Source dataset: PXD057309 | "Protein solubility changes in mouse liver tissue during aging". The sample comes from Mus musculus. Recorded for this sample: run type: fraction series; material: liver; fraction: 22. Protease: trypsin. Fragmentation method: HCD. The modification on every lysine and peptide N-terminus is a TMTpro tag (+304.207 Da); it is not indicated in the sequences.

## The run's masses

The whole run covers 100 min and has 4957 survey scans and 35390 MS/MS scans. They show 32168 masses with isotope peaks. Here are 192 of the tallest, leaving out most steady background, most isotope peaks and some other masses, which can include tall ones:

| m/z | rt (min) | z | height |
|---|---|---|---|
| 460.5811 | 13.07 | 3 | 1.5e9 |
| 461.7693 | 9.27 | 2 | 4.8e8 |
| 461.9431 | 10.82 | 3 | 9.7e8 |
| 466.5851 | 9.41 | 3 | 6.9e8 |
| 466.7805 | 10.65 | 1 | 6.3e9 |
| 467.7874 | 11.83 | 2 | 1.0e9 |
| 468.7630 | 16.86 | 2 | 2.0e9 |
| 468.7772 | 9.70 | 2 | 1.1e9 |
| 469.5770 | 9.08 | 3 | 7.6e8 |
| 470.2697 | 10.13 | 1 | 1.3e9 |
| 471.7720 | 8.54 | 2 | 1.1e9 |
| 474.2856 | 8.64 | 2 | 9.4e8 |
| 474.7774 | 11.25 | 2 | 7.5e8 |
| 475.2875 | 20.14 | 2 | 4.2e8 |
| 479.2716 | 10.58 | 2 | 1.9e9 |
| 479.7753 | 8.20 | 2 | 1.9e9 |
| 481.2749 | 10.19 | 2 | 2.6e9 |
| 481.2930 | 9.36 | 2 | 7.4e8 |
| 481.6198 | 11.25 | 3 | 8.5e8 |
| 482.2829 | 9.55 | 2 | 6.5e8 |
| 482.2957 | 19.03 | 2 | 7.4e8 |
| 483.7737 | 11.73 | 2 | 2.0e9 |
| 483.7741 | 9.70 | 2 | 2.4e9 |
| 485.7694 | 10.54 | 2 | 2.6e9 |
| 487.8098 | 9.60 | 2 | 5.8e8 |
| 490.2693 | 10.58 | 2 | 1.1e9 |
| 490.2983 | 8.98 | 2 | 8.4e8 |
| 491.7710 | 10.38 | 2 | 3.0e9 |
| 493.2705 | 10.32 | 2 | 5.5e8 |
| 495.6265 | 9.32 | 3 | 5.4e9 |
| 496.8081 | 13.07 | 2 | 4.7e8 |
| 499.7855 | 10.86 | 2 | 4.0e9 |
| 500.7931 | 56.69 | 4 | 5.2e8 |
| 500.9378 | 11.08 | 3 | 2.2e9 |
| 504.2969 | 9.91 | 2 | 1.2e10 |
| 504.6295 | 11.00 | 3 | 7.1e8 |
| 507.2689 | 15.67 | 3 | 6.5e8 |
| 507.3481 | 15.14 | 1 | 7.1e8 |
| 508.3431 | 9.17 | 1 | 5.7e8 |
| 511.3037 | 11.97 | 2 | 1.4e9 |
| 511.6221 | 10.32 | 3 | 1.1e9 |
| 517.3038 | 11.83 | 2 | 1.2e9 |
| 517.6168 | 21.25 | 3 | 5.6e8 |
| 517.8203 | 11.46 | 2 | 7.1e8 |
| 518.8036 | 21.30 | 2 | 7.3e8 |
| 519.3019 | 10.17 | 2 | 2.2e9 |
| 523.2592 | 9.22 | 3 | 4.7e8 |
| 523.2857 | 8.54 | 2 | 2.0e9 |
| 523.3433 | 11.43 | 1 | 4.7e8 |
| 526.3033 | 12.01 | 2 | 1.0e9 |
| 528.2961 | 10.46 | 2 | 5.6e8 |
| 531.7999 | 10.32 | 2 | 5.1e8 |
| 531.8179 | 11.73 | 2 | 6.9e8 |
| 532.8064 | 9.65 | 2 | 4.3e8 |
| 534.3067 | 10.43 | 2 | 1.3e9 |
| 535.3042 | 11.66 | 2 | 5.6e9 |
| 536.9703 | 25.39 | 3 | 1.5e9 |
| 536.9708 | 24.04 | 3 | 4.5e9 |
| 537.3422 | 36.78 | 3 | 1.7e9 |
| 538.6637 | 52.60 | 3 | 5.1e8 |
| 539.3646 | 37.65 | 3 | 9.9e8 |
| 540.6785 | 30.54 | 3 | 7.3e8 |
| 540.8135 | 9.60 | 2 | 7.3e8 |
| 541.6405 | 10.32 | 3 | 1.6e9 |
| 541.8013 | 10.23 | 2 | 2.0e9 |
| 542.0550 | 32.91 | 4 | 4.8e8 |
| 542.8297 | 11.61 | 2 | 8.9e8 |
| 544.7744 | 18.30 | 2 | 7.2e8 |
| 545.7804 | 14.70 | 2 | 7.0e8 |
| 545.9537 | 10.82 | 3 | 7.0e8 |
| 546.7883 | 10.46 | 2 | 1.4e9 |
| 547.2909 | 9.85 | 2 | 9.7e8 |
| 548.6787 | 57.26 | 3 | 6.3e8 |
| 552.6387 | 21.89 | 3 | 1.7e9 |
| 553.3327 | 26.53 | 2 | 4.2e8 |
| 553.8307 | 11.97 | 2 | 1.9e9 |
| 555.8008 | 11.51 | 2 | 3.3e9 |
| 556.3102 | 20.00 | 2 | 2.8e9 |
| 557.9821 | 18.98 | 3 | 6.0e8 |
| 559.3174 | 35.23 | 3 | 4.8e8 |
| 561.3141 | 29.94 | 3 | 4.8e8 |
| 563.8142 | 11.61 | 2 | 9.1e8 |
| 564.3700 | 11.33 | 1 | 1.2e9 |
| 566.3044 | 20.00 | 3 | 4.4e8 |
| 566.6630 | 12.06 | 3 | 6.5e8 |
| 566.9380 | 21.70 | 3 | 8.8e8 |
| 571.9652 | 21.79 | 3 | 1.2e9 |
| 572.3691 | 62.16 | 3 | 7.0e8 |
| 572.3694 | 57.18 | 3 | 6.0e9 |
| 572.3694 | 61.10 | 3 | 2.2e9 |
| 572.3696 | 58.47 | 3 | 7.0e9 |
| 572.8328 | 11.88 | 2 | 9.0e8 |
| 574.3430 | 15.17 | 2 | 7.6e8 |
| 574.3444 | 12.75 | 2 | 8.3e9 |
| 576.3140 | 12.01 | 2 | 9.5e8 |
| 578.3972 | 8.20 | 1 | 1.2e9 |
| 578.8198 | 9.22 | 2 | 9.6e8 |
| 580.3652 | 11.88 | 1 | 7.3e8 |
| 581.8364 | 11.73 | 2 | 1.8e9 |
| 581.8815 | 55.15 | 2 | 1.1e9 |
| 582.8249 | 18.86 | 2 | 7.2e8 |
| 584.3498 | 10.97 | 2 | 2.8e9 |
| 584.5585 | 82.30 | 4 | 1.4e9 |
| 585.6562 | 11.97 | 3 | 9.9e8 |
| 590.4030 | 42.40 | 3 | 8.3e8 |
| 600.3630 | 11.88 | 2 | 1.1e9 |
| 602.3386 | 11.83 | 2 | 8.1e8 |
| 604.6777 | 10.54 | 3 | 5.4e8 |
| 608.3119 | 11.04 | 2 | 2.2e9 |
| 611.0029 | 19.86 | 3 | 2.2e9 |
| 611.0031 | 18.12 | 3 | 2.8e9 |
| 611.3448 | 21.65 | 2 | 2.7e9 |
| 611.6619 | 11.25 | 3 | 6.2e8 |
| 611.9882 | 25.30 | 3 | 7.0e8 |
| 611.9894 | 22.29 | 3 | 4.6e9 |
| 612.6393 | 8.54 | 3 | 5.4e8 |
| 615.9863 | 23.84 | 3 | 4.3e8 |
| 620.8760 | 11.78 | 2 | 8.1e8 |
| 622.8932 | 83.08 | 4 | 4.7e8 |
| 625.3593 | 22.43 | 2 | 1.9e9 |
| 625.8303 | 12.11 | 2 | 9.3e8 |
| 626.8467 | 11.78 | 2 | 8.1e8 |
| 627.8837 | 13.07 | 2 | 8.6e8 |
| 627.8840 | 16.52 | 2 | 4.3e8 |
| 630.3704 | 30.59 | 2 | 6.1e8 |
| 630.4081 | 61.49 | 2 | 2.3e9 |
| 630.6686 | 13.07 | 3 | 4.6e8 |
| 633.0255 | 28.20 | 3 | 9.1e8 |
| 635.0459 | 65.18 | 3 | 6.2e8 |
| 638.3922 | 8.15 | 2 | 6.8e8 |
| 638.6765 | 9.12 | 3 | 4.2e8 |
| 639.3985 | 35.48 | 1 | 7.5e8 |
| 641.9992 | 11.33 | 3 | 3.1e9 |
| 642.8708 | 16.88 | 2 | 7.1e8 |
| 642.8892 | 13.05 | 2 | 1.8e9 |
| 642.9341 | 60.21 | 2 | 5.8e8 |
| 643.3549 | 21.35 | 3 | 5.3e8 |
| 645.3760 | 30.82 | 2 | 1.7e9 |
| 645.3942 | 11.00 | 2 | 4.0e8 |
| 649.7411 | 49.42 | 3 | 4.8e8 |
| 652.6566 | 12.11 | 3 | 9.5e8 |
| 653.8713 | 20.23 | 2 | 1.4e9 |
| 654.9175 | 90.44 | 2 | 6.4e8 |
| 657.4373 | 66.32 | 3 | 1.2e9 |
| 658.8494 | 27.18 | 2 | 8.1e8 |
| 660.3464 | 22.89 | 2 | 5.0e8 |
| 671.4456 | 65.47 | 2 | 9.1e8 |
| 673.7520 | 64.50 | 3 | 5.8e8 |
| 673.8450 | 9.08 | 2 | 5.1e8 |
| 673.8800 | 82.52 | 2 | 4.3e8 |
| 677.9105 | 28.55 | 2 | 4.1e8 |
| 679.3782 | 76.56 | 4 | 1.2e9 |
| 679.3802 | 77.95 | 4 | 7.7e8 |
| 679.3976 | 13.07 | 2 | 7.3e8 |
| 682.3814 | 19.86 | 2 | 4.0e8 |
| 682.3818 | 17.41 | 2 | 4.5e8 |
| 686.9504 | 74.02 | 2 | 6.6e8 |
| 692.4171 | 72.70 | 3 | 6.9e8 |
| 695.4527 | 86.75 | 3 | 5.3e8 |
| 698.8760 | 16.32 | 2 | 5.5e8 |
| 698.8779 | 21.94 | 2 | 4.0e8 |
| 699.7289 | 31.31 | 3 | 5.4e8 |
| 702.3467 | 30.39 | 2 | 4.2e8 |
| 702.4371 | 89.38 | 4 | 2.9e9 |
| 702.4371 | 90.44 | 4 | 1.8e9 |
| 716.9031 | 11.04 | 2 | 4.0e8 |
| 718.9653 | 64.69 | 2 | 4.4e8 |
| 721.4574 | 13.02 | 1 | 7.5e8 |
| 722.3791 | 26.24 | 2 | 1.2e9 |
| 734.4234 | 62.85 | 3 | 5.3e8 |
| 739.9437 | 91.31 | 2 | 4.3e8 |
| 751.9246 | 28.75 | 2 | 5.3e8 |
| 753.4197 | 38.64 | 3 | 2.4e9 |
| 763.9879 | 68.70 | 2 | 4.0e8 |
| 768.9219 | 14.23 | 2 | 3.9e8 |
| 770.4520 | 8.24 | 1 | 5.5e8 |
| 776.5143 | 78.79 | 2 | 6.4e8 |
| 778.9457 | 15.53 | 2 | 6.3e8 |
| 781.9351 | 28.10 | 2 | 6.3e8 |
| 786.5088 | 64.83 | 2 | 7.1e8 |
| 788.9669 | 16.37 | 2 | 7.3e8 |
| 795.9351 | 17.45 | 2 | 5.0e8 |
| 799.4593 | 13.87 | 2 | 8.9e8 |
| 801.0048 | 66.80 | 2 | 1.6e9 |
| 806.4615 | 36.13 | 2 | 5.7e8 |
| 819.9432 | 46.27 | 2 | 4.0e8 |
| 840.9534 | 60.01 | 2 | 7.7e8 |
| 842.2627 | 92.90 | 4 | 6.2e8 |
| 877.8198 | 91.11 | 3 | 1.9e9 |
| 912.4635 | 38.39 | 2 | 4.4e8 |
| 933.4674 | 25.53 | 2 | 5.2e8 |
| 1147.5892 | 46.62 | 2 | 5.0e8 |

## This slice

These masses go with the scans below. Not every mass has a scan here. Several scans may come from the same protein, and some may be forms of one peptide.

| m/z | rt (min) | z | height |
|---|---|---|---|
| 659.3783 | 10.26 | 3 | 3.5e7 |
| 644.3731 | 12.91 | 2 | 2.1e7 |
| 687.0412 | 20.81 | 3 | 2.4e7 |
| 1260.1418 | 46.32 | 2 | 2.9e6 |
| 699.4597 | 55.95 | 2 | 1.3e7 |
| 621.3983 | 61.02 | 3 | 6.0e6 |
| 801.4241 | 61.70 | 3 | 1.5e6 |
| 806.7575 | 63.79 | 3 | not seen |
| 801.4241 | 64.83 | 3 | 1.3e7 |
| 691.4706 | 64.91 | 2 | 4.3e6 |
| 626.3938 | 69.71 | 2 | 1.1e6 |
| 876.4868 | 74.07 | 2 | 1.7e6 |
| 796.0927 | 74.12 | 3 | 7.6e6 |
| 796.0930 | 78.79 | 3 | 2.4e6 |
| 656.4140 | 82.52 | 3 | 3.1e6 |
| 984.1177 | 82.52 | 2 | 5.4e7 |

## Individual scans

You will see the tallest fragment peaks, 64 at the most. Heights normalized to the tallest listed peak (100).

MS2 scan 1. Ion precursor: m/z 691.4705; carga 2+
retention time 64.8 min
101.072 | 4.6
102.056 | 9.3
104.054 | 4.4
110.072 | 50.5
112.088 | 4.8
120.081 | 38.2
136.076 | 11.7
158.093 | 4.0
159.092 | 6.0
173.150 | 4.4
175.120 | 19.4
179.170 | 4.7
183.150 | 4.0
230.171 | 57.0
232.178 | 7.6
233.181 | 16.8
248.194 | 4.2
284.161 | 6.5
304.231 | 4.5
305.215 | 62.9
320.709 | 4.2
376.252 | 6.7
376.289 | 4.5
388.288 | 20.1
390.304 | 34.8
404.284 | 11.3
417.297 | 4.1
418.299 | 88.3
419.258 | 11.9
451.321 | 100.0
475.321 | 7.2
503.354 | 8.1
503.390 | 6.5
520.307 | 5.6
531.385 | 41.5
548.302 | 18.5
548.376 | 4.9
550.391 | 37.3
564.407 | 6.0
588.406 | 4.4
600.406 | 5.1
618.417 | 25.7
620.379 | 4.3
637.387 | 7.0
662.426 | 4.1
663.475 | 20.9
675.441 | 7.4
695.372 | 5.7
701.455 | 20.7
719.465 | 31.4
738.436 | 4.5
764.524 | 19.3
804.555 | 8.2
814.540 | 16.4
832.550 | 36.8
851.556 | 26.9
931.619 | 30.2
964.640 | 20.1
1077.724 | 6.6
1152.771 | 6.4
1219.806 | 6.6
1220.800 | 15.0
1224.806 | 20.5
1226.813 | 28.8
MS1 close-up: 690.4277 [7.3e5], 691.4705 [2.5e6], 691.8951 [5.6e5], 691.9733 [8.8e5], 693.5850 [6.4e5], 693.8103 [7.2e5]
Peak annotations: 451.321 [y1 +K]; 550.391 [y2 +V]; 663.475 [y3 +L]; 764.524 [y4 +T]; 851.556 [y5 +S]; 964.640 [y6 +L]; 418.299 [b1 +I]; 531.385 [b2 +L]; 618.417 [b3 +S]; 719.465 [b4 +T]; 832.550 [b5 +L]; 931.619 [b6 +V]; 600.406 [b3-H2O]; 701.455 [b4-H2O]; 814.540 [b5-H2O]; 390.304 [a1]; 503.390 [a2]; 804.555 [a5]; 305.215 [tag ion]
Proposed sequence: ILSTLVK (good, 85%) or LLSTLVK (speculative, 15%)
From: tRNA-dihydrouridine(20) synthase [NAD(P)+]-like (Dus2, Q9D7B1)

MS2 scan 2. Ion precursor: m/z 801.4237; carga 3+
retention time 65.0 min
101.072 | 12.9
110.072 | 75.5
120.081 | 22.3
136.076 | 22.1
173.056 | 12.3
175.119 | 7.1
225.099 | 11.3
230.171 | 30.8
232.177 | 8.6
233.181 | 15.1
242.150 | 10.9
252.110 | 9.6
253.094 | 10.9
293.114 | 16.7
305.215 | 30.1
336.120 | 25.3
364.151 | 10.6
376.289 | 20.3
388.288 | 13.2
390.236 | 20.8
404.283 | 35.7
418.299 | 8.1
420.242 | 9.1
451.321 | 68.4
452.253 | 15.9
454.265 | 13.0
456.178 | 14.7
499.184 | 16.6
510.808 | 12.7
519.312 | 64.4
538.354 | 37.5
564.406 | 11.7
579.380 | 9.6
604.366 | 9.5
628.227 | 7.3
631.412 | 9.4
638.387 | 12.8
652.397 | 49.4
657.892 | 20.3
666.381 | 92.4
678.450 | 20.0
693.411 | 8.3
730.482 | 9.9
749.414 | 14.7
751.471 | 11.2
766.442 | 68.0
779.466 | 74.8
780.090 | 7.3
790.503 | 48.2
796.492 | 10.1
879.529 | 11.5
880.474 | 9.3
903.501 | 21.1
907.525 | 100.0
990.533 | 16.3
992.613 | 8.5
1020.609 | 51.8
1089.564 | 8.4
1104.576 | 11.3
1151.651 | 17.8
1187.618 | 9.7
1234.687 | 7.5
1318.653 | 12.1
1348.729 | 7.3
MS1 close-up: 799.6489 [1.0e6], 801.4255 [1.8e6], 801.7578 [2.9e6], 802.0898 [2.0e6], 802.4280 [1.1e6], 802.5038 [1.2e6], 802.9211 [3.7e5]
Peak annotations: 451.321 [y1 +K]; 538.354 [y2 +S]; 652.397 [y3 +N]; 766.442 [y4 +N]; 903.501 [y5 +H]; 452.253 [y5^2]; 990.533 [y6 +S]; 1104.576 [y7 +N]; 404.283 [b1 +V]; 519.312 [b2 +D]; 666.381 [b3 +F]; 779.466 [b4 +L]; 907.525 [b5 +Q]; 1020.609 [b6 +L]; 1151.651 [b7 +M]; 749.414 [y4-NH3]; 1187.618 [y8-CH4SO]; 1318.653 [y9-CH4SO]; 1234.687 [b8-CH4SO]; 1348.729 [b9-CH4SO]; 376.289 [a1]; 638.387 [a3]; 751.471 [a4]; 879.529 [a5]; 992.613 [a6]; 780.090 [prec-CH4SO^3]; 225.099 [int(SH)]; 242.150 [int(LQ)]; 252.110 [int(HN)]; 101.072 [immonium Q]; 110.072 [immonium H]; 120.081 [immonium F]; 305.215 [tag ion]
Proposed sequence: VDFLQLMM[Oxidation]NSHNNSK (good, 95%)
From: Cytochrome P450 3A11 (Cyp3a11, Q64459)

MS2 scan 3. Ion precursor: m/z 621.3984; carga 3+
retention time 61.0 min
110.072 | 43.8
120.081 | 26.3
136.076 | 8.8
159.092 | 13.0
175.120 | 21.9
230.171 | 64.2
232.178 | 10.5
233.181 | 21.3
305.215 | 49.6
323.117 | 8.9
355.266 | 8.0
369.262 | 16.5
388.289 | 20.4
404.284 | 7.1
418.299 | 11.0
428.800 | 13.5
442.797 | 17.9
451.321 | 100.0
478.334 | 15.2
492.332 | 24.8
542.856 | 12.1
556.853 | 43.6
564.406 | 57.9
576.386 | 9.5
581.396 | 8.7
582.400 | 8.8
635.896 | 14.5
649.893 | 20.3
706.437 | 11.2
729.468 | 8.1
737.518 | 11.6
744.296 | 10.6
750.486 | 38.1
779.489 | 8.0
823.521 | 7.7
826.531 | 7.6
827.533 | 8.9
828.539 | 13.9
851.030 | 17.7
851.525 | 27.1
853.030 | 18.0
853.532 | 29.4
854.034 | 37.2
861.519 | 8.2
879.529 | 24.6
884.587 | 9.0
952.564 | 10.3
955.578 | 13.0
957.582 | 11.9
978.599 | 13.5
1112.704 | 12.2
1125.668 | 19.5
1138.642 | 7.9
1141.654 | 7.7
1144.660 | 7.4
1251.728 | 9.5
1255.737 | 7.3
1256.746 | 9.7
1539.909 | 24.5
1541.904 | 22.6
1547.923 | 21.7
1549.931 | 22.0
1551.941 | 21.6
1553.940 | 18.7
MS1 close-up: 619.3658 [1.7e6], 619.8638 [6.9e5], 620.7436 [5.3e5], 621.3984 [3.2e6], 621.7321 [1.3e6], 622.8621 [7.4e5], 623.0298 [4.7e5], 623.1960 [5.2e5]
Peak annotations: 451.321 [y1 +K]; 564.406 [y2 +L]; 750.486 [y3 +W]; 879.529 [y4 +E]; 978.599 [y5 +V]; 1125.668 [y6 +F]; 737.518 [b1 +K]; 369.262 [b1^2]; 884.587 [b2 +F]; 442.797 [b2^2]; 492.332 [b3^2 +V]; 1112.704 [b4 +E]; 556.853 [b4^2]; 649.893 [b5^2 +W]; 706.437 [b6^2 +L]; 861.519 [y4-H2O]; 120.081 [immonium F]; 159.092 [immonium W]; 305.215 [tag ion]
Proposed sequence: KFVEWLK (firm, 99%)
From: eIF5-mimic protein 2 (Bzw1, Q9CQC6)

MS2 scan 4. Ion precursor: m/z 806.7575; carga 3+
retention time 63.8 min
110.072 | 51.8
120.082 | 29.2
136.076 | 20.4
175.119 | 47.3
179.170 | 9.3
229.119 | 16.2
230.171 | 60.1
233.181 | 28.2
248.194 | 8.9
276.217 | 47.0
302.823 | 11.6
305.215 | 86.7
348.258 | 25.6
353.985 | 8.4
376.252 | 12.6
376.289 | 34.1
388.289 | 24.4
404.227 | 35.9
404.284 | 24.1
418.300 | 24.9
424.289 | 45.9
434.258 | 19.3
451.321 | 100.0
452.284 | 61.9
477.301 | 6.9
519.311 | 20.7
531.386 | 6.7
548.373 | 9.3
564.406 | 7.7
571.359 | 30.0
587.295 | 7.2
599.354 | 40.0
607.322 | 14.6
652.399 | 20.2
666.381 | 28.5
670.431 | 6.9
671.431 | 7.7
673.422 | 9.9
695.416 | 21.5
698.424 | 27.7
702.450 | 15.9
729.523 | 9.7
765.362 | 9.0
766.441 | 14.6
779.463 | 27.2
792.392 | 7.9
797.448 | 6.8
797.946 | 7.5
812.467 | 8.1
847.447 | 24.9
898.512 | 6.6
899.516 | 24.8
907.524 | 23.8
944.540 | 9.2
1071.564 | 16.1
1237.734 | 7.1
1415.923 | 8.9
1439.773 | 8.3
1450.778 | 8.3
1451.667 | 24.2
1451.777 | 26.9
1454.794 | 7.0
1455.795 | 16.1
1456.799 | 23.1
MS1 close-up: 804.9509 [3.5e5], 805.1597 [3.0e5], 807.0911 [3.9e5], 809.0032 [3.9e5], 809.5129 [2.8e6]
Against scan 2, this peptide measures about 16.00 Da heavier. Shared peaks include scan 2's b1, b2, b3, b4, b5, y1, y3 and y4.
Peak annotations: 451.321 [y1 +K]; 652.399 [y3 +NS]; 766.441 [y4 +N]; 404.284 [b1 +V]; 519.311 [b2 +D]; 666.381 [b3 +F]; 779.463 [b4 +L]; 907.524 [b5 +Q]; 376.289 [a1]; 110.072 [immonium H]; 120.082 [immonium F]; 305.215 [tag ion]
Proposed sequence: VDFLQLM[Oxidation]M[Oxidation]NSHNNSK (firm, 98%)
From: Cytochrome P450 3A11 (Cyp3a11, Q64459)

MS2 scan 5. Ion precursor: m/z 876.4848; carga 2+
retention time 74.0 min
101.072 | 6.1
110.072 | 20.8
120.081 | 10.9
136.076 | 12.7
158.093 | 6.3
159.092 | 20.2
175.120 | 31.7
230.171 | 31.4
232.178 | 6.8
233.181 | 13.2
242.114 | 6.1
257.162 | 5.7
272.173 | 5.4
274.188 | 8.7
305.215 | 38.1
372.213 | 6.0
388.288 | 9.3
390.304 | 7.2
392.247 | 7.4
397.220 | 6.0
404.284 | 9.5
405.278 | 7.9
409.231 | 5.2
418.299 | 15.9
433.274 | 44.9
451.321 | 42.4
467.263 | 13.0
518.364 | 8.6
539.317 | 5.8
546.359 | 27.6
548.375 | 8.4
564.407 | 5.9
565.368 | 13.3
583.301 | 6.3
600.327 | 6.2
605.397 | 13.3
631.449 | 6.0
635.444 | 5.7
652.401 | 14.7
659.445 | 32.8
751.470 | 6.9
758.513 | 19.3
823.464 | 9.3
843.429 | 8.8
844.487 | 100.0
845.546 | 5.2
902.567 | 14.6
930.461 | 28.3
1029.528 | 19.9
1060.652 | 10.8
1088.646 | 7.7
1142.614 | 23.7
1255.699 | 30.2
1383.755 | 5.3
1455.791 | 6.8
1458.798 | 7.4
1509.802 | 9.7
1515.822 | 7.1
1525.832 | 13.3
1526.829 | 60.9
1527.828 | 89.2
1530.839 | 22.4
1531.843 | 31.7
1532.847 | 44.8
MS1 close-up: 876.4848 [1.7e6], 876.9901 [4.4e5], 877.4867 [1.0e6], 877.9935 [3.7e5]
Peak annotations: 175.120 [y1 +R]; 274.188 [y2 +V]; 433.274 [b1 +Q]; 546.359 [b2 +L]; 659.445 [b3 +L]; 758.513 [b4 +V]; 845.546 [b5 +S]; 902.567 [b6 +G]; 1088.646 [b7 +W]; 158.093 [y1-NH3]; 257.162 [y2-NH3]; 600.327 [y5-CH4SO]; 843.429 [y7-CH4SO]; 930.461 [y8-CH4SO]; 1029.528 [y9-CH4SO]; 1142.614 [y10-CH4SO]; 1255.699 [y11-CH4SO]; 405.278 [a1]; 518.364 [a2]; 631.449 [a3]; 1060.652 [a7]; 844.487 [prec-CH4SO^2]; 101.072 [immonium Q]; 159.092 [immonium W]; 305.215 [tag ion]
Proposed sequence: QLLVSGWWGM[Oxidation]VR (firm, 98%)
From: Delta(14)-sterol reductase TM7SF2 (Tm7sf2, Q71KT5)

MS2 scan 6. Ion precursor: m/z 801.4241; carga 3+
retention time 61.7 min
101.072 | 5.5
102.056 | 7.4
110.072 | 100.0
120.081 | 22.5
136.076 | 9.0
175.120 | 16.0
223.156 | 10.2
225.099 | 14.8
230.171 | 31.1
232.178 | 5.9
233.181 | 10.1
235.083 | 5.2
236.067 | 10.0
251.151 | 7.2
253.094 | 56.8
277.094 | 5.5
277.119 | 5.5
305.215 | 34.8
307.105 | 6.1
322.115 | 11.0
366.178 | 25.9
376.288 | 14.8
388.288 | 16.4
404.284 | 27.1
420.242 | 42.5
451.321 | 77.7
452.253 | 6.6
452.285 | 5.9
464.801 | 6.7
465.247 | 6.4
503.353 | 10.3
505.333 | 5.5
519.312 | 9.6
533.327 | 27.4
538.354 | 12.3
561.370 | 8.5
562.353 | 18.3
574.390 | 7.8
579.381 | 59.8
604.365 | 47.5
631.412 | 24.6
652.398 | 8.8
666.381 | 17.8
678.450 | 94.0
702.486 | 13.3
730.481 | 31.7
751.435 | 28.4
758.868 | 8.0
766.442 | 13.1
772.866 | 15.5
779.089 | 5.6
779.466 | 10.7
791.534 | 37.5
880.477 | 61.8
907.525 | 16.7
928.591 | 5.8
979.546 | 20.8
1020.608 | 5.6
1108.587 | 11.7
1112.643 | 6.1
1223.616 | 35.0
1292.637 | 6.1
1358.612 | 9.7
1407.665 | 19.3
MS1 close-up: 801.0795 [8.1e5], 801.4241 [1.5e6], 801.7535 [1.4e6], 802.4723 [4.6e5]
The same precursor as scan 2, but 3 min earlier. The peaks in common include that scan's b4, b5, b6, y1, y2, y3, y4 and y5^2.
Peak annotations: 451.321 [y1 +K]; 538.354 [y2 +S]; 652.398 [y3 +N]; 766.442 [y4 +N]; 452.253 [y5^2 +H]; 404.284 [b1 +V]; 519.312 [b2 +D]; 666.381 [b3 +F]; 779.466 [b4 +L]; 907.525 [b5 +Q]; 1020.608 [b6 +L]; 376.288 [a1]; 101.072 [immonium Q]; 110.072 [immonium H]; 120.081 [immonium F]; 305.215 [tag ion]
Proposed sequence: VDFLQLMM[Oxidation]NSHNNSK (tentative, 50%) or VDFLQLM[Oxidation]MNSHNNSK (tentative, 50%)
From: Cytochrome P450 3A11 (Cyp3a11, Q64459)

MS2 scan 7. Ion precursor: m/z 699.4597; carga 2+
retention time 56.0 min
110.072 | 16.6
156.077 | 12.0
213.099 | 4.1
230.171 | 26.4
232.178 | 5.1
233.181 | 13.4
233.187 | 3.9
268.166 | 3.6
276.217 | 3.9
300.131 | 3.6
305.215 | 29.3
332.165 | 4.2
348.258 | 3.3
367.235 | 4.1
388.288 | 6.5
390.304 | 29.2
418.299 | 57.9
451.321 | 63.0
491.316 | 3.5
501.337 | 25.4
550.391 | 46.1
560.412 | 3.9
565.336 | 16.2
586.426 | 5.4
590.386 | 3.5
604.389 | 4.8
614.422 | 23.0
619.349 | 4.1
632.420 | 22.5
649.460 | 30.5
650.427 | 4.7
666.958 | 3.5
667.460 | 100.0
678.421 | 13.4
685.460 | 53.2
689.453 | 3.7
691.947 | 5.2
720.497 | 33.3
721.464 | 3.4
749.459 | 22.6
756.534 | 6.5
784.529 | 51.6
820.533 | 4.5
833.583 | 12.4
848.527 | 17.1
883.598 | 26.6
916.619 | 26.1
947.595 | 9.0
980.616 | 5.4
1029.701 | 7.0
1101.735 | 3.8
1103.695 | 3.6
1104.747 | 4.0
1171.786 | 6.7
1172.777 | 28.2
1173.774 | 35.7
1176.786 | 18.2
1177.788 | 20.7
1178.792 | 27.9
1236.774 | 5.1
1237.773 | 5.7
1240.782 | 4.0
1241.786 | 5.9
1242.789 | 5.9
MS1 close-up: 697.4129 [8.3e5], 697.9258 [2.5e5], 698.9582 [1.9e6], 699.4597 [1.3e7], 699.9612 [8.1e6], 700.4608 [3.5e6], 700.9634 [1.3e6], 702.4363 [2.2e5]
Peak annotations: 451.321 [y1 +K]; 550.391 [y2 +V]; 649.460 [y3 +V]; 720.497 [y4 +A]; 833.583 [y5 +L]; 980.616 [y6 +M[Oxidation]]; 418.299 [b1 +L]; 565.336 [b2 +M[Oxidation]]; 678.421 [b3 +L]; 749.459 [b4 +A]; 848.527 [b5 +V]; 947.595 [b6 +V]; 916.619 [y6-CH4SO]; 501.337 [b2-CH4SO]; 614.422 [b3-CH4SO]; 685.460 [b4-CH4SO]; 784.529 [b5-CH4SO]; 883.598 [b6-CH4SO]; 390.304 [a1]; 650.427 [a3]; 721.464 [a4]; 820.533 [a5]; 667.460 [prec-CH4SO^2]; 332.165 [int(M[Oxidation]LA)]; 305.215 [tag ion]
Proposed sequence: LM[Oxidation]LAVVK (firm, 99%)
From: Annexin A6 (Anxa6, P14824)

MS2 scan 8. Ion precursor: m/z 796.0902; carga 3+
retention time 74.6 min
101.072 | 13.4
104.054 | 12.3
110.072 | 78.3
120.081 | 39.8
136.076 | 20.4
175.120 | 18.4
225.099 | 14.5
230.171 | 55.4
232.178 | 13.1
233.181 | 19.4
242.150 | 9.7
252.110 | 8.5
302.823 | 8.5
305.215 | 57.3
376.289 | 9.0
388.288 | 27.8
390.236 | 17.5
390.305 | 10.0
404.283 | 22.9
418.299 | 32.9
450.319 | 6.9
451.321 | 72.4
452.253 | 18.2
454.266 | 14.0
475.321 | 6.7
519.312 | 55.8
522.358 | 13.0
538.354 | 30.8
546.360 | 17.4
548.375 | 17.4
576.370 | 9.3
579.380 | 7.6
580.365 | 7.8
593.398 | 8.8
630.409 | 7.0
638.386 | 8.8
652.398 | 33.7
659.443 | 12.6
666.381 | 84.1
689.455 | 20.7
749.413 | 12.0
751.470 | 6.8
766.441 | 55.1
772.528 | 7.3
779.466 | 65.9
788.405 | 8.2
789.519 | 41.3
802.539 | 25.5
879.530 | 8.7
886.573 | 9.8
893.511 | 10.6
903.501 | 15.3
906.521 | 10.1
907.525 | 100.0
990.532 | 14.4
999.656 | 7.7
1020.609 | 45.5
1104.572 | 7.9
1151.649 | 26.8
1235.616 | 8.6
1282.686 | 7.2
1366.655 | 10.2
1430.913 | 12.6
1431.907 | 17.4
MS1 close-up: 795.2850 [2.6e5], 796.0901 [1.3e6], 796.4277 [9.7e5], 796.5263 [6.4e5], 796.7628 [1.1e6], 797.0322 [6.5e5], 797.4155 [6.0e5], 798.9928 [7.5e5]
Compared with scan 2, this peptide measures about 16.00 Da lighter. Recurring here: that scan's y1, y2, y3, y4, y5, y5^2, y6 and y7.
Peak annotations: 451.321 [y1 +K]; 538.354 [y2 +S]; 652.398 [y3 +N]; 766.441 [y4 +N]; 903.501 [y5 +H]; 452.253 [y5^2]; 990.532 [y6 +S]; 1104.572 [y7 +N]; 1235.616 [y8 +M]; 1366.655 [y9 +M]; 404.283 [b1 +V]; 519.312 [b2 +D]; 666.381 [b3 +F]; 779.466 [b4 +L]; 907.525 [b5 +Q]; 1020.609 [b6 +L]; 1151.649 [b7 +M]; 1282.686 [b8 +M]; 749.413 [y4-NH3]; 376.289 [a1]; 638.386 [a3]; 751.470 [a4]; 879.530 [a5]; 225.099 [int(SH)]; 242.150 [int(LQ)]; 252.110 [int(HN)]; 101.072 [immonium Q]; 104.054 [immonium M]; 110.072 [immonium H]; 120.081 [immonium F]; 305.215 [tag ion]
Proposed sequence: VDFLQLMMNSHNNSK (firm, 99%)
From: Cytochrome P450 3A11 (Cyp3a11, Q64459)

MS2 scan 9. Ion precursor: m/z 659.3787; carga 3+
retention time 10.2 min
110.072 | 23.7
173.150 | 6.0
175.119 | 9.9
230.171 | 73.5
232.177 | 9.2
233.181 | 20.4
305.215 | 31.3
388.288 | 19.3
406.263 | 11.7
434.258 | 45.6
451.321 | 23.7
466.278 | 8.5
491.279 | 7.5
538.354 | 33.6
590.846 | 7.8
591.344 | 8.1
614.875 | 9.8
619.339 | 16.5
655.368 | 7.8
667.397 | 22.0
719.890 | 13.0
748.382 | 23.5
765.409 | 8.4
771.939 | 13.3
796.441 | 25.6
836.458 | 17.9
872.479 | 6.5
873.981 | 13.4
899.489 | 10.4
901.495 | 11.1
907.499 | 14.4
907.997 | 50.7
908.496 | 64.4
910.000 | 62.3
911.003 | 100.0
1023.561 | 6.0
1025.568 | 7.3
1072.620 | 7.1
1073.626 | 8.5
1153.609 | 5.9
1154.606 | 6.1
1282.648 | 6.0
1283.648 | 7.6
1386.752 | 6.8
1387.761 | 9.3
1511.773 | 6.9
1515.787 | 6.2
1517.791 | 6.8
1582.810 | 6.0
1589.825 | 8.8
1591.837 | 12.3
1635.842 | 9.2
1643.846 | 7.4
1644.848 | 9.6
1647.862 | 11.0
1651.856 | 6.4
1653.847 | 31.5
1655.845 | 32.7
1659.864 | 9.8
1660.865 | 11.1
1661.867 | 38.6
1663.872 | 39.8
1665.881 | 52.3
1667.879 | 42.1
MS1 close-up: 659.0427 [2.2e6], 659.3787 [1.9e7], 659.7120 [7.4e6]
Peak annotations: 451.321 [y1 +K]; 538.354 [y2 +S]; 667.397 [y3 +E]; 796.441 [y4 +E]; 614.875 [y5^2 +K]; 771.939 [y8^2 +GQE]; 434.258 [b1 +E]; 491.279 [b2 +G]; 619.339 [b3 +Q]; 748.382 [b4 +E]; 590.846 [b5^2 +K]; 655.368 [b6^2 +E]; 719.890 [b7^2 +E]; 406.263 [a1]; 591.344 [a3]; 305.215 [tag ion]
Proposed sequence: EGQEKEESK (firm, 99%)
From: 26S proteasome non-ATPase regulatory subunit 7 (Psmd7, P26516)

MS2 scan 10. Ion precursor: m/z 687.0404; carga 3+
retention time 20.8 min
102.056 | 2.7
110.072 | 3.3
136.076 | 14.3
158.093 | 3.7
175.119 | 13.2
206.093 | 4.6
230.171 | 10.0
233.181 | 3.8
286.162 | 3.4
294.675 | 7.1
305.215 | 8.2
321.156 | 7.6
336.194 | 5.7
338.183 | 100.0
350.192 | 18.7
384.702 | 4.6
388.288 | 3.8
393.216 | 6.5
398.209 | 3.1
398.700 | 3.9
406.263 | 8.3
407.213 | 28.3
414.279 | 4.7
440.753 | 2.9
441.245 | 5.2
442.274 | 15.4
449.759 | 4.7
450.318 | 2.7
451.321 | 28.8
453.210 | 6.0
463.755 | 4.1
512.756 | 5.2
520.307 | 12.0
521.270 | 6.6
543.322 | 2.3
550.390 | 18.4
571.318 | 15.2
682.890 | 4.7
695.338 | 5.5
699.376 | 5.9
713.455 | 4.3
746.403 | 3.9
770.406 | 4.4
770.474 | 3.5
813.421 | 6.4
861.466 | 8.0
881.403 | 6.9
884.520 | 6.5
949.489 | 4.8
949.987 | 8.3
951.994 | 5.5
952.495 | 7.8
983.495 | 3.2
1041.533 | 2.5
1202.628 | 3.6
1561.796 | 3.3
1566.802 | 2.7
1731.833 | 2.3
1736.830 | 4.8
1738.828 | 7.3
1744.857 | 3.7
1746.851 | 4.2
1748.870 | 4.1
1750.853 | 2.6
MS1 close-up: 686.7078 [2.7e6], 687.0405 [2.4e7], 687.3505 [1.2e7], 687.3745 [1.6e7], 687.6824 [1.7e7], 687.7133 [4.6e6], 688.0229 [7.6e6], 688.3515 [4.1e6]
Peak annotations: 175.119 [y1 +R]; 338.183 [y2 +Y]; 453.210 [y3 +D]; 695.338 [y5 +IE]; 881.403 [y7 +GE]; 770.406 [y10^2 +PEK]; 406.263 [b1 +T]; 520.307 [b2 +N]; 746.403 [b4 +PE]; 682.890 [b7^2 +KGE]; 861.466 [b10^2 +IED]; 158.093 [y1-NH3]; 321.156 [y2-NH3]; 102.056 [immonium E]; 136.076 [immonium Y]; 305.215 [tag ion]
Proposed sequence: TNPEKGEIEDYR (firm, 99%)
From: Polyribonucleotide nucleotidyltransferase 1, mitochondrial (Pnpt1, Q8K1R3)

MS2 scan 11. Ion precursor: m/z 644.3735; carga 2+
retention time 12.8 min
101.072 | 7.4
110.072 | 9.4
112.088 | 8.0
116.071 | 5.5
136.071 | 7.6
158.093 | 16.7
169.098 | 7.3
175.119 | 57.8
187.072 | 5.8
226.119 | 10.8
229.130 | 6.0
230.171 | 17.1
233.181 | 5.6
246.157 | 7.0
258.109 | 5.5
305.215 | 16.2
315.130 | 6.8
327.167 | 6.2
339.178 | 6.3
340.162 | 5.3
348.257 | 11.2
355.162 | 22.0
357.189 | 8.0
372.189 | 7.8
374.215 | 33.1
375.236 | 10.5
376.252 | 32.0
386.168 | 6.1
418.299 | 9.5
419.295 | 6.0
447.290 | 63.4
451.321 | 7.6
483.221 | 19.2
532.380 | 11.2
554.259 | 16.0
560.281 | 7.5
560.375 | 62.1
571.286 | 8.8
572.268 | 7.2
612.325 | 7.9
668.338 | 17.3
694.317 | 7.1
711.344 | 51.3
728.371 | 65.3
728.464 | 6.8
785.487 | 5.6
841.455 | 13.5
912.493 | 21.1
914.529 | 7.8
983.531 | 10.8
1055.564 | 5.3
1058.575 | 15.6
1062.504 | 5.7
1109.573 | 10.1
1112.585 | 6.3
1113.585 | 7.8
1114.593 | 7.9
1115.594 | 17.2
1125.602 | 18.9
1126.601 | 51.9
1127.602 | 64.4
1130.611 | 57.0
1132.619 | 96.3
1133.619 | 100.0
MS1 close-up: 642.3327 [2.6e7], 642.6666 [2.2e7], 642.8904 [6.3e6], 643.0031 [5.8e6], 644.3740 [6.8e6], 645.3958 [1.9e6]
Peak annotations: 175.119 [y1 +R]; 246.157 [y2 +A]; 374.215 [y3 +Q]; 560.281 [y5 +GE]; 728.371 [y7 +PA]; 841.455 [y8 +I]; 912.493 [y9 +A]; 376.252 [b1 +A]; 447.290 [b2 +A]; 560.375 [b3 +I]; 728.464 [b5 +PA]; 785.487 [b6 +G]; 914.529 [b7 +E]; 158.093 [y1-NH3]; 229.130 [y2-NH3]; 357.189 [y3-NH3]; 711.344 [y7-NH3]; 348.257 [a1]; 419.295 [a2]; 532.380 [a3]; 226.119 [int(PAG)]; 258.109 [int(AGE)]; 315.130 [int(GEQ)]; 355.162 [int(PAGE)]; 386.168 [int(AGEQ)]; 483.221 [int(PAGEQ)]; 554.259 [int(PAGEQA)]; 101.072 [immonium Q]; 112.088 [immonium R-NH3]; 305.215 [tag ion]
Proposed sequence: AAIPAGEQAR (firm, 99%)
From: Mitochondrial dynamics protein MID51 (Mief1, Q8BGV8)

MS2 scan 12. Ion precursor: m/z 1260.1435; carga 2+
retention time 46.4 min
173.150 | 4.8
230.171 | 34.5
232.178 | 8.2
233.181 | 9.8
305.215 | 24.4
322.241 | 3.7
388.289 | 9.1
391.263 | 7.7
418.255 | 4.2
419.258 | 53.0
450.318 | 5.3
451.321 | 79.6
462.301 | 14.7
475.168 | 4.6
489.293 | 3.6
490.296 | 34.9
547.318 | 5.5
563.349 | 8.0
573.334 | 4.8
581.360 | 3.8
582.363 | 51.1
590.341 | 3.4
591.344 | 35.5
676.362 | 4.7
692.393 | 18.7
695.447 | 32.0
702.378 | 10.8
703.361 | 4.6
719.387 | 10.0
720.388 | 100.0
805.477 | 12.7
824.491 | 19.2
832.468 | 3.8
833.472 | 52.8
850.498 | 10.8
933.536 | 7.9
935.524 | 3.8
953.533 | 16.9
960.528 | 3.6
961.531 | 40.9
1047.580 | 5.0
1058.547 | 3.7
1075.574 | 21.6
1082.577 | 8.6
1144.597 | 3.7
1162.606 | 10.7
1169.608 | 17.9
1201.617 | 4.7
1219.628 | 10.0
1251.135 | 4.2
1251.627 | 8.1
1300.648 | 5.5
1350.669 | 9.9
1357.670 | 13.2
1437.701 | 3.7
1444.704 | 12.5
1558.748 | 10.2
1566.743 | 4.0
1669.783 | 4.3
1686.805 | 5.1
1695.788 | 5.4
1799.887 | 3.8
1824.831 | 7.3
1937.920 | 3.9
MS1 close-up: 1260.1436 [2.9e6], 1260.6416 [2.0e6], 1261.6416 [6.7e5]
Peak annotations: 451.321 [y1 +K]; 582.363 [y2 +M]; 695.447 [y3 +L]; 824.491 [y4 +E]; 953.533 [y5 +E]; 1082.577 [y6 +E]; 1169.608 [y7 +S]; 1300.648 [y8 +M]; 1357.670 [y9 +G]; 1444.704 [y10 +S]; 1558.748 [y11 +N]; 1686.805 [y12 +Q]; 1799.887 [y13 +L]; 419.258 [b1 +N]; 490.296 [b2 +A]; 591.344 [b3 +T]; 720.388 [b4 +E]; 833.472 [b5 +L]; 961.531 [b6 +Q]; 1075.574 [b7 +N]; 1162.606 [b8 +S]; 1219.628 [b9 +G]; 1350.669 [b10 +M]; 1437.701 [b11 +S]; 1566.743 [b12 +E]; 1695.788 [b13 +E]; 1824.831 [b14 +E]; 1937.920 [b15 +L]; 935.524 [y5-H2O]; 1669.783 [y12-NH3]; 573.334 [b3-H2O]; 702.378 [b4-H2O]; 703.361 [b4-NH3]; 1058.547 [b7-NH3]; 1144.597 [b8-H2O]; 1201.617 [b9-H2O]; 391.263 [a1]; 462.301 [a2]; 563.349 [a3]; 692.393 [a4]; 805.477 [a5]; 933.536 [a6]; 1047.580 [a7]; 1251.135 [prec-H2O^2]; 1251.627 [prec-NH3^2]; 475.168 [int(SEEE)]; 305.215 [tag ion]
Proposed sequence: NATELQNSGMSEEELMK (firm, 99%)
From: Peroxisomal biogenesis factor 19 (Pex19, Q8VCI5)

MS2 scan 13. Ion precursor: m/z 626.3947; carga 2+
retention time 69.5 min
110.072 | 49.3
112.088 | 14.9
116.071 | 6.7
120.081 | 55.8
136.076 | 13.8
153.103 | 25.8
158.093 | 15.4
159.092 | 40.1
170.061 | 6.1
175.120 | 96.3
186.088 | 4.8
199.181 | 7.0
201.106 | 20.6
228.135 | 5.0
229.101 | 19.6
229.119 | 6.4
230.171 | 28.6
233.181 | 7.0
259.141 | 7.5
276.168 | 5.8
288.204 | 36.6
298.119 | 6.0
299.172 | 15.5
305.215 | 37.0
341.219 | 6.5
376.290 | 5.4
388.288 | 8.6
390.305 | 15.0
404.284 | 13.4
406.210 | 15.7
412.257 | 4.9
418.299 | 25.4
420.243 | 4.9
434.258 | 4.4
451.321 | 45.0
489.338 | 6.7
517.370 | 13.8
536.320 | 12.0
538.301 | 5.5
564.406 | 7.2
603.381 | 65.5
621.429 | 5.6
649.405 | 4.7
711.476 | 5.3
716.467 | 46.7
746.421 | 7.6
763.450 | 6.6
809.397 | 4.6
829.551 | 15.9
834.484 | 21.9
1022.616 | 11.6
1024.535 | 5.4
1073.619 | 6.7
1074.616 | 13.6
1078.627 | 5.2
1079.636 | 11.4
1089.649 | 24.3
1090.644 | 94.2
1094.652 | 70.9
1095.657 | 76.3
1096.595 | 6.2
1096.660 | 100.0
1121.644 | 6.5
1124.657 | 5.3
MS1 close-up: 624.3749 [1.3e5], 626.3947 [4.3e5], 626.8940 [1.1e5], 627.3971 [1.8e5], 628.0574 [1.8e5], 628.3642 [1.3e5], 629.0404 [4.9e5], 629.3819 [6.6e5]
Peak annotations: 175.120 [y1 +R]; 276.168 [y2 +T]; 536.320 [y4 +LF]; 649.405 [y5 +L]; 763.450 [y6 +N]; 834.484 [y7 +A]; 418.299 [b1 +L]; 489.338 [b2 +A]; 603.381 [b3 +N]; 716.467 [b4 +L]; 829.551 [b5 +L]; 158.093 [y1-NH3]; 259.141 [y2-NH3]; 406.210 [y3-NH3]; 746.421 [y6-NH3]; 390.305 [a1]; 299.172 [int(ANL)]; 341.219 [int(NLL)]; 412.257 [int(ANLL)]; 112.088 [immonium R-NH3]; 120.081 [immonium F]; 305.215 [tag ion]
Proposed sequence: LANLLFTR (tentative, 50%) or LANILFTR (tentative, 50%)
From: Retinol dehydrogenase 12 (Rdh12, Q8BYK4) (or a close relative)

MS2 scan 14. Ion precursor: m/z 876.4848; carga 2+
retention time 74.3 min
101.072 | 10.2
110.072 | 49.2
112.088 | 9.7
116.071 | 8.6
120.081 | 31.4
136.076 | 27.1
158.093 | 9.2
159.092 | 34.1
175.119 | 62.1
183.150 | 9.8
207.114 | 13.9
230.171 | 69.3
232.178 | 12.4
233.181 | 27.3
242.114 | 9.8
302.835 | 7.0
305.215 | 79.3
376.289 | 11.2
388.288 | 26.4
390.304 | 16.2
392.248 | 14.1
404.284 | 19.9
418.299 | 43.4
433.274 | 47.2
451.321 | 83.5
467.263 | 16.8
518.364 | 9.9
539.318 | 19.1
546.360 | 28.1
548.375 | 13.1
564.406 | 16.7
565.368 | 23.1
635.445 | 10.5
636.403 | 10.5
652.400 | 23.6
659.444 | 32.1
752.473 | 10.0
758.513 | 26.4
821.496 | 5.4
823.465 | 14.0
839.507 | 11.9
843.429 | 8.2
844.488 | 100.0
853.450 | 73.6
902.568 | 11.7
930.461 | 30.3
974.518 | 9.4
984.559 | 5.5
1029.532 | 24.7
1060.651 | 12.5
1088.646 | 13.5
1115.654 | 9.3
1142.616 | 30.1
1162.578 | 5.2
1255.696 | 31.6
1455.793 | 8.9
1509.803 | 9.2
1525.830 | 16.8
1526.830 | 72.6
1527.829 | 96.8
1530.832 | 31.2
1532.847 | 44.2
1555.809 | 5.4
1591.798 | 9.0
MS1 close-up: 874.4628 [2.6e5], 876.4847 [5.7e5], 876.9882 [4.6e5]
The same precursor as scan 5 and at about the same time. Recurring here: scan 5's b1, b2, b3, b4, b6, b7 and y1.
Peak annotations: 175.119 [y1 +R]; 433.274 [b1 +Q]; 546.360 [b2 +L]; 659.444 [b3 +L]; 758.513 [b4 +V]; 902.568 [b6 +SG]; 1088.646 [b7 +W]; 158.093 [y1-NH3]; 843.429 [y7-CH4SO]; 930.461 [y8-CH4SO]; 1029.532 [y9-CH4SO]; 1142.616 [y10-CH4SO]; 1255.696 [y11-CH4SO]; 518.364 [a2]; 1060.651 [a7]; 844.488 [prec-CH4SO^2]; 101.072 [immonium Q]; 112.088 [immonium R-NH3]; 159.092 [immonium W]; 305.215 [tag ion]
Proposed sequence: QLLVSGWWGM[Oxidation]VR (firm, 99%)
From: Delta(14)-sterol reductase TM7SF2 (Tm7sf2, Q71KT5)

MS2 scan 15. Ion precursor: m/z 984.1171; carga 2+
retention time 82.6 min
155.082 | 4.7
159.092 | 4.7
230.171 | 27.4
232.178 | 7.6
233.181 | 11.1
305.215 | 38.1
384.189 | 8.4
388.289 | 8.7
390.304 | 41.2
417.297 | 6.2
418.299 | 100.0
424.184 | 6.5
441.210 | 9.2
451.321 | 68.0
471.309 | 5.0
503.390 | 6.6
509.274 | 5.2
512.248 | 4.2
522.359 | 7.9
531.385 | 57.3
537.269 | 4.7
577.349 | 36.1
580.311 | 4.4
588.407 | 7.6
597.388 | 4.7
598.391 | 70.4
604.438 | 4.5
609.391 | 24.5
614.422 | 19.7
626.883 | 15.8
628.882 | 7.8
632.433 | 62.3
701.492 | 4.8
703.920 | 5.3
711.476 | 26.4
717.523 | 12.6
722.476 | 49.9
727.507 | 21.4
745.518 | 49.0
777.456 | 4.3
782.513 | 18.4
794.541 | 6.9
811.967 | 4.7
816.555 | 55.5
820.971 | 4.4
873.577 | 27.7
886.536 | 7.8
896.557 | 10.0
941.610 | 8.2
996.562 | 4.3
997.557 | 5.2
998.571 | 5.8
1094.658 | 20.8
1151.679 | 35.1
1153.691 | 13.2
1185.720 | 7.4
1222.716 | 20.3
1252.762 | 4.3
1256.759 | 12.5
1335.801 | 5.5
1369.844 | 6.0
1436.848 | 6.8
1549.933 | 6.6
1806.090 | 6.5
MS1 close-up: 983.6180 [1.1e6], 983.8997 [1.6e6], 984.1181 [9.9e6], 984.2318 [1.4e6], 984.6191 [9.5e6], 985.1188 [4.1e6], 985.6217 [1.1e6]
Peak annotations: 451.321 [y1 +K]; 598.391 [y2 +F]; 711.476 [y3 +I]; 782.513 [y4 +A]; 896.557 [y5 +N]; 1094.658 [y7 +PT]; 1151.679 [y8 +G]; 1222.716 [y9 +A]; 1335.801 [y10 +L]; 1436.848 [y11 +T]; 1549.933 [y12 +I]; 418.299 [b1 +I]; 531.385 [b2 +I]; 632.433 [b3 +T]; 745.518 [b4 +L]; 816.555 [b5 +A]; 873.577 [b6 +G]; 1185.720 [b9 +PTN]; 1256.759 [b10 +A]; 1369.844 [b11 +I]; 614.422 [b3-H2O]; 727.507 [b4-H2O]; 390.304 [a1]; 503.390 [a2]; 604.438 [a3]; 717.523 [a4]; 155.082 [int(GP)]; 384.189 [int(PTNA)]; 305.215 [tag ion]
Proposed sequence: IITLAGPTNAIFK (firm, 99%)
From: Poly(rC)-binding protein 2 (Pcbp2, Q61990)

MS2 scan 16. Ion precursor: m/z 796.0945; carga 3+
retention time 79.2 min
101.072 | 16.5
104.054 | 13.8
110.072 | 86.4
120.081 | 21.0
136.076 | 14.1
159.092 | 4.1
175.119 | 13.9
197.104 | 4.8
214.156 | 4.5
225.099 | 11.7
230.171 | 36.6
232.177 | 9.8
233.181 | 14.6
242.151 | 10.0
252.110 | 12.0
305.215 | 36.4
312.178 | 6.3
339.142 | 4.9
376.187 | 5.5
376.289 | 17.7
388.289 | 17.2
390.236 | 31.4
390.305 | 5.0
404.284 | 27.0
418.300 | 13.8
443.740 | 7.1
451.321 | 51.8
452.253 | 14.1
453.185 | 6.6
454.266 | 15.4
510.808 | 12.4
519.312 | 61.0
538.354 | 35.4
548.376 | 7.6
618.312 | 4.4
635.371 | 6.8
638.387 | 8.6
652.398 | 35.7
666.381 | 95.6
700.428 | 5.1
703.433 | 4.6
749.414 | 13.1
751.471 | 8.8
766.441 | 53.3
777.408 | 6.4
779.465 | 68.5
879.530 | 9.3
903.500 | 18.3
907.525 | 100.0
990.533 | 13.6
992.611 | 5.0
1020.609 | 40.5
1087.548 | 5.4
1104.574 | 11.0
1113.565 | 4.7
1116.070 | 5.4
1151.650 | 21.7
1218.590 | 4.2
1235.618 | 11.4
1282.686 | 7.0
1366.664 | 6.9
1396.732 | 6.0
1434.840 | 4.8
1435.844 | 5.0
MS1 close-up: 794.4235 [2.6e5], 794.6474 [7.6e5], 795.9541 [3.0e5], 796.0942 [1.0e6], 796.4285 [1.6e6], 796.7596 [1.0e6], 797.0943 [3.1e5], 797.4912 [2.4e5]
The same precursor as scan 8, but 5 min later. The peaks in common include that scan's y3, y4, y5, y5^2, y6, y7, y8 and y9.
Peak annotations: 451.321 [y1 +K]; 538.354 [y2 +S]; 652.398 [y3 +N]; 766.441 [y4 +N]; 903.500 [y5 +H]; 452.253 [y5^2]; 990.533 [y6 +S]; 1104.574 [y7 +N]; 1235.618 [y8 +M]; 618.312 [y8^2]; 1366.664 [y9 +M]; 404.284 [b1 +V]; 519.312 [b2 +D]; 666.381 [b3 +F]; 779.465 [b4 +L]; 907.525 [b5 +Q]; 1020.609 [b6 +L]; 1151.650 [b7 +M]; 1282.686 [b8 +M]; 1396.732 [b9 +N]; 635.371 [y3-NH3]; 749.414 [y4-NH3]; 443.740 [y5-NH3^2]; 1087.548 [y7-NH3]; 1218.590 [y8-NH3]; 376.289 [a1]; 638.387 [a3]; 751.471 [a4]; 879.530 [a5]; 992.611 [a6]; 197.104 [int(SH-CO)]; 214.156 [int(LQ-CO)]; 225.099 [int(SH)]; 242.151 [int(LQ)]; 252.110 [int(HN)]; 339.142 [int(NSH)]; 376.187 [int(DFL)]; 453.185 [int(NSHN)]; 101.072 [immonium Q]; 104.054 [immonium M]; 110.072 [immonium H]; 120.081 [immonium F]; 305.215 [tag ion]
Proposed sequence: VDFLQLMMNSHNNSK (firm, 99%)
From: Cytochrome P450 3A11 (Cyp3a11, Q64459)

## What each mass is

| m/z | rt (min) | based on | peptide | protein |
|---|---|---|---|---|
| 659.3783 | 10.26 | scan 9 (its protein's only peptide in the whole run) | EGQEKEESK | Psmd7 (rests on one peptide) |
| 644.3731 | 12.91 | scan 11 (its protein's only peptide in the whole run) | AAIPAGEQAR | Mief1 (rests on one peptide) |
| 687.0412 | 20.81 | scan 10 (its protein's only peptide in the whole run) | TNPEKGEIEDYR | Pnpt1 (rests on one peptide) |
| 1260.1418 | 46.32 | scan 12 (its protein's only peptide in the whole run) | NATELQNSGMSEEELMK | Pex19 (rests on one peptide) |
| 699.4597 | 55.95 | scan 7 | LM[Oxidation]LAVVK | Anxa6 |
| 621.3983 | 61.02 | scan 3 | KFVEWLK | Bzw1 |
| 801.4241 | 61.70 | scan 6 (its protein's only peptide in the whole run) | VDFLQLMM[Oxidation]NSHNNSK (site uncertain) | Cyp3a11 (rests on one peptide) |
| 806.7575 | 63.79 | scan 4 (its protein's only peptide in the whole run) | VDFLQLM[Oxidation]M[Oxidation]NSHNNSK | Cyp3a11 (rests on one peptide) |
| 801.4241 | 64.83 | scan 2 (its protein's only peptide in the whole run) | VDFLQLMM[Oxidation]NSHNNSK | Cyp3a11 (rests on one peptide) |
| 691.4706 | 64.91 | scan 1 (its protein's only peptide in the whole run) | ILSTLVK | Dus2 (rests on one peptide) |
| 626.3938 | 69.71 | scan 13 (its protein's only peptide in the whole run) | LANLLFTR (I or L uncertain) | Rdh12 (or a close relative) (rests on one peptide) |
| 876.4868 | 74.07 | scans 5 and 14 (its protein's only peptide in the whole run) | QLLVSGWWGM[Oxidation]VR | Tm7sf2 (rests on one peptide) |
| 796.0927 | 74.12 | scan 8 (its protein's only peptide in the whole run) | VDFLQLMMNSHNNSK | Cyp3a11 (rests on one peptide) |
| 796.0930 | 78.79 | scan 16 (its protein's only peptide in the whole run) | VDFLQLMMNSHNNSK | Cyp3a11 (rests on one peptide) |
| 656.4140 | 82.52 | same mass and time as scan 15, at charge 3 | IITLAGPTNAIFK | Pcbp2 |
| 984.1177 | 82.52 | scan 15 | IITLAGPTNAIFK | Pcbp2 |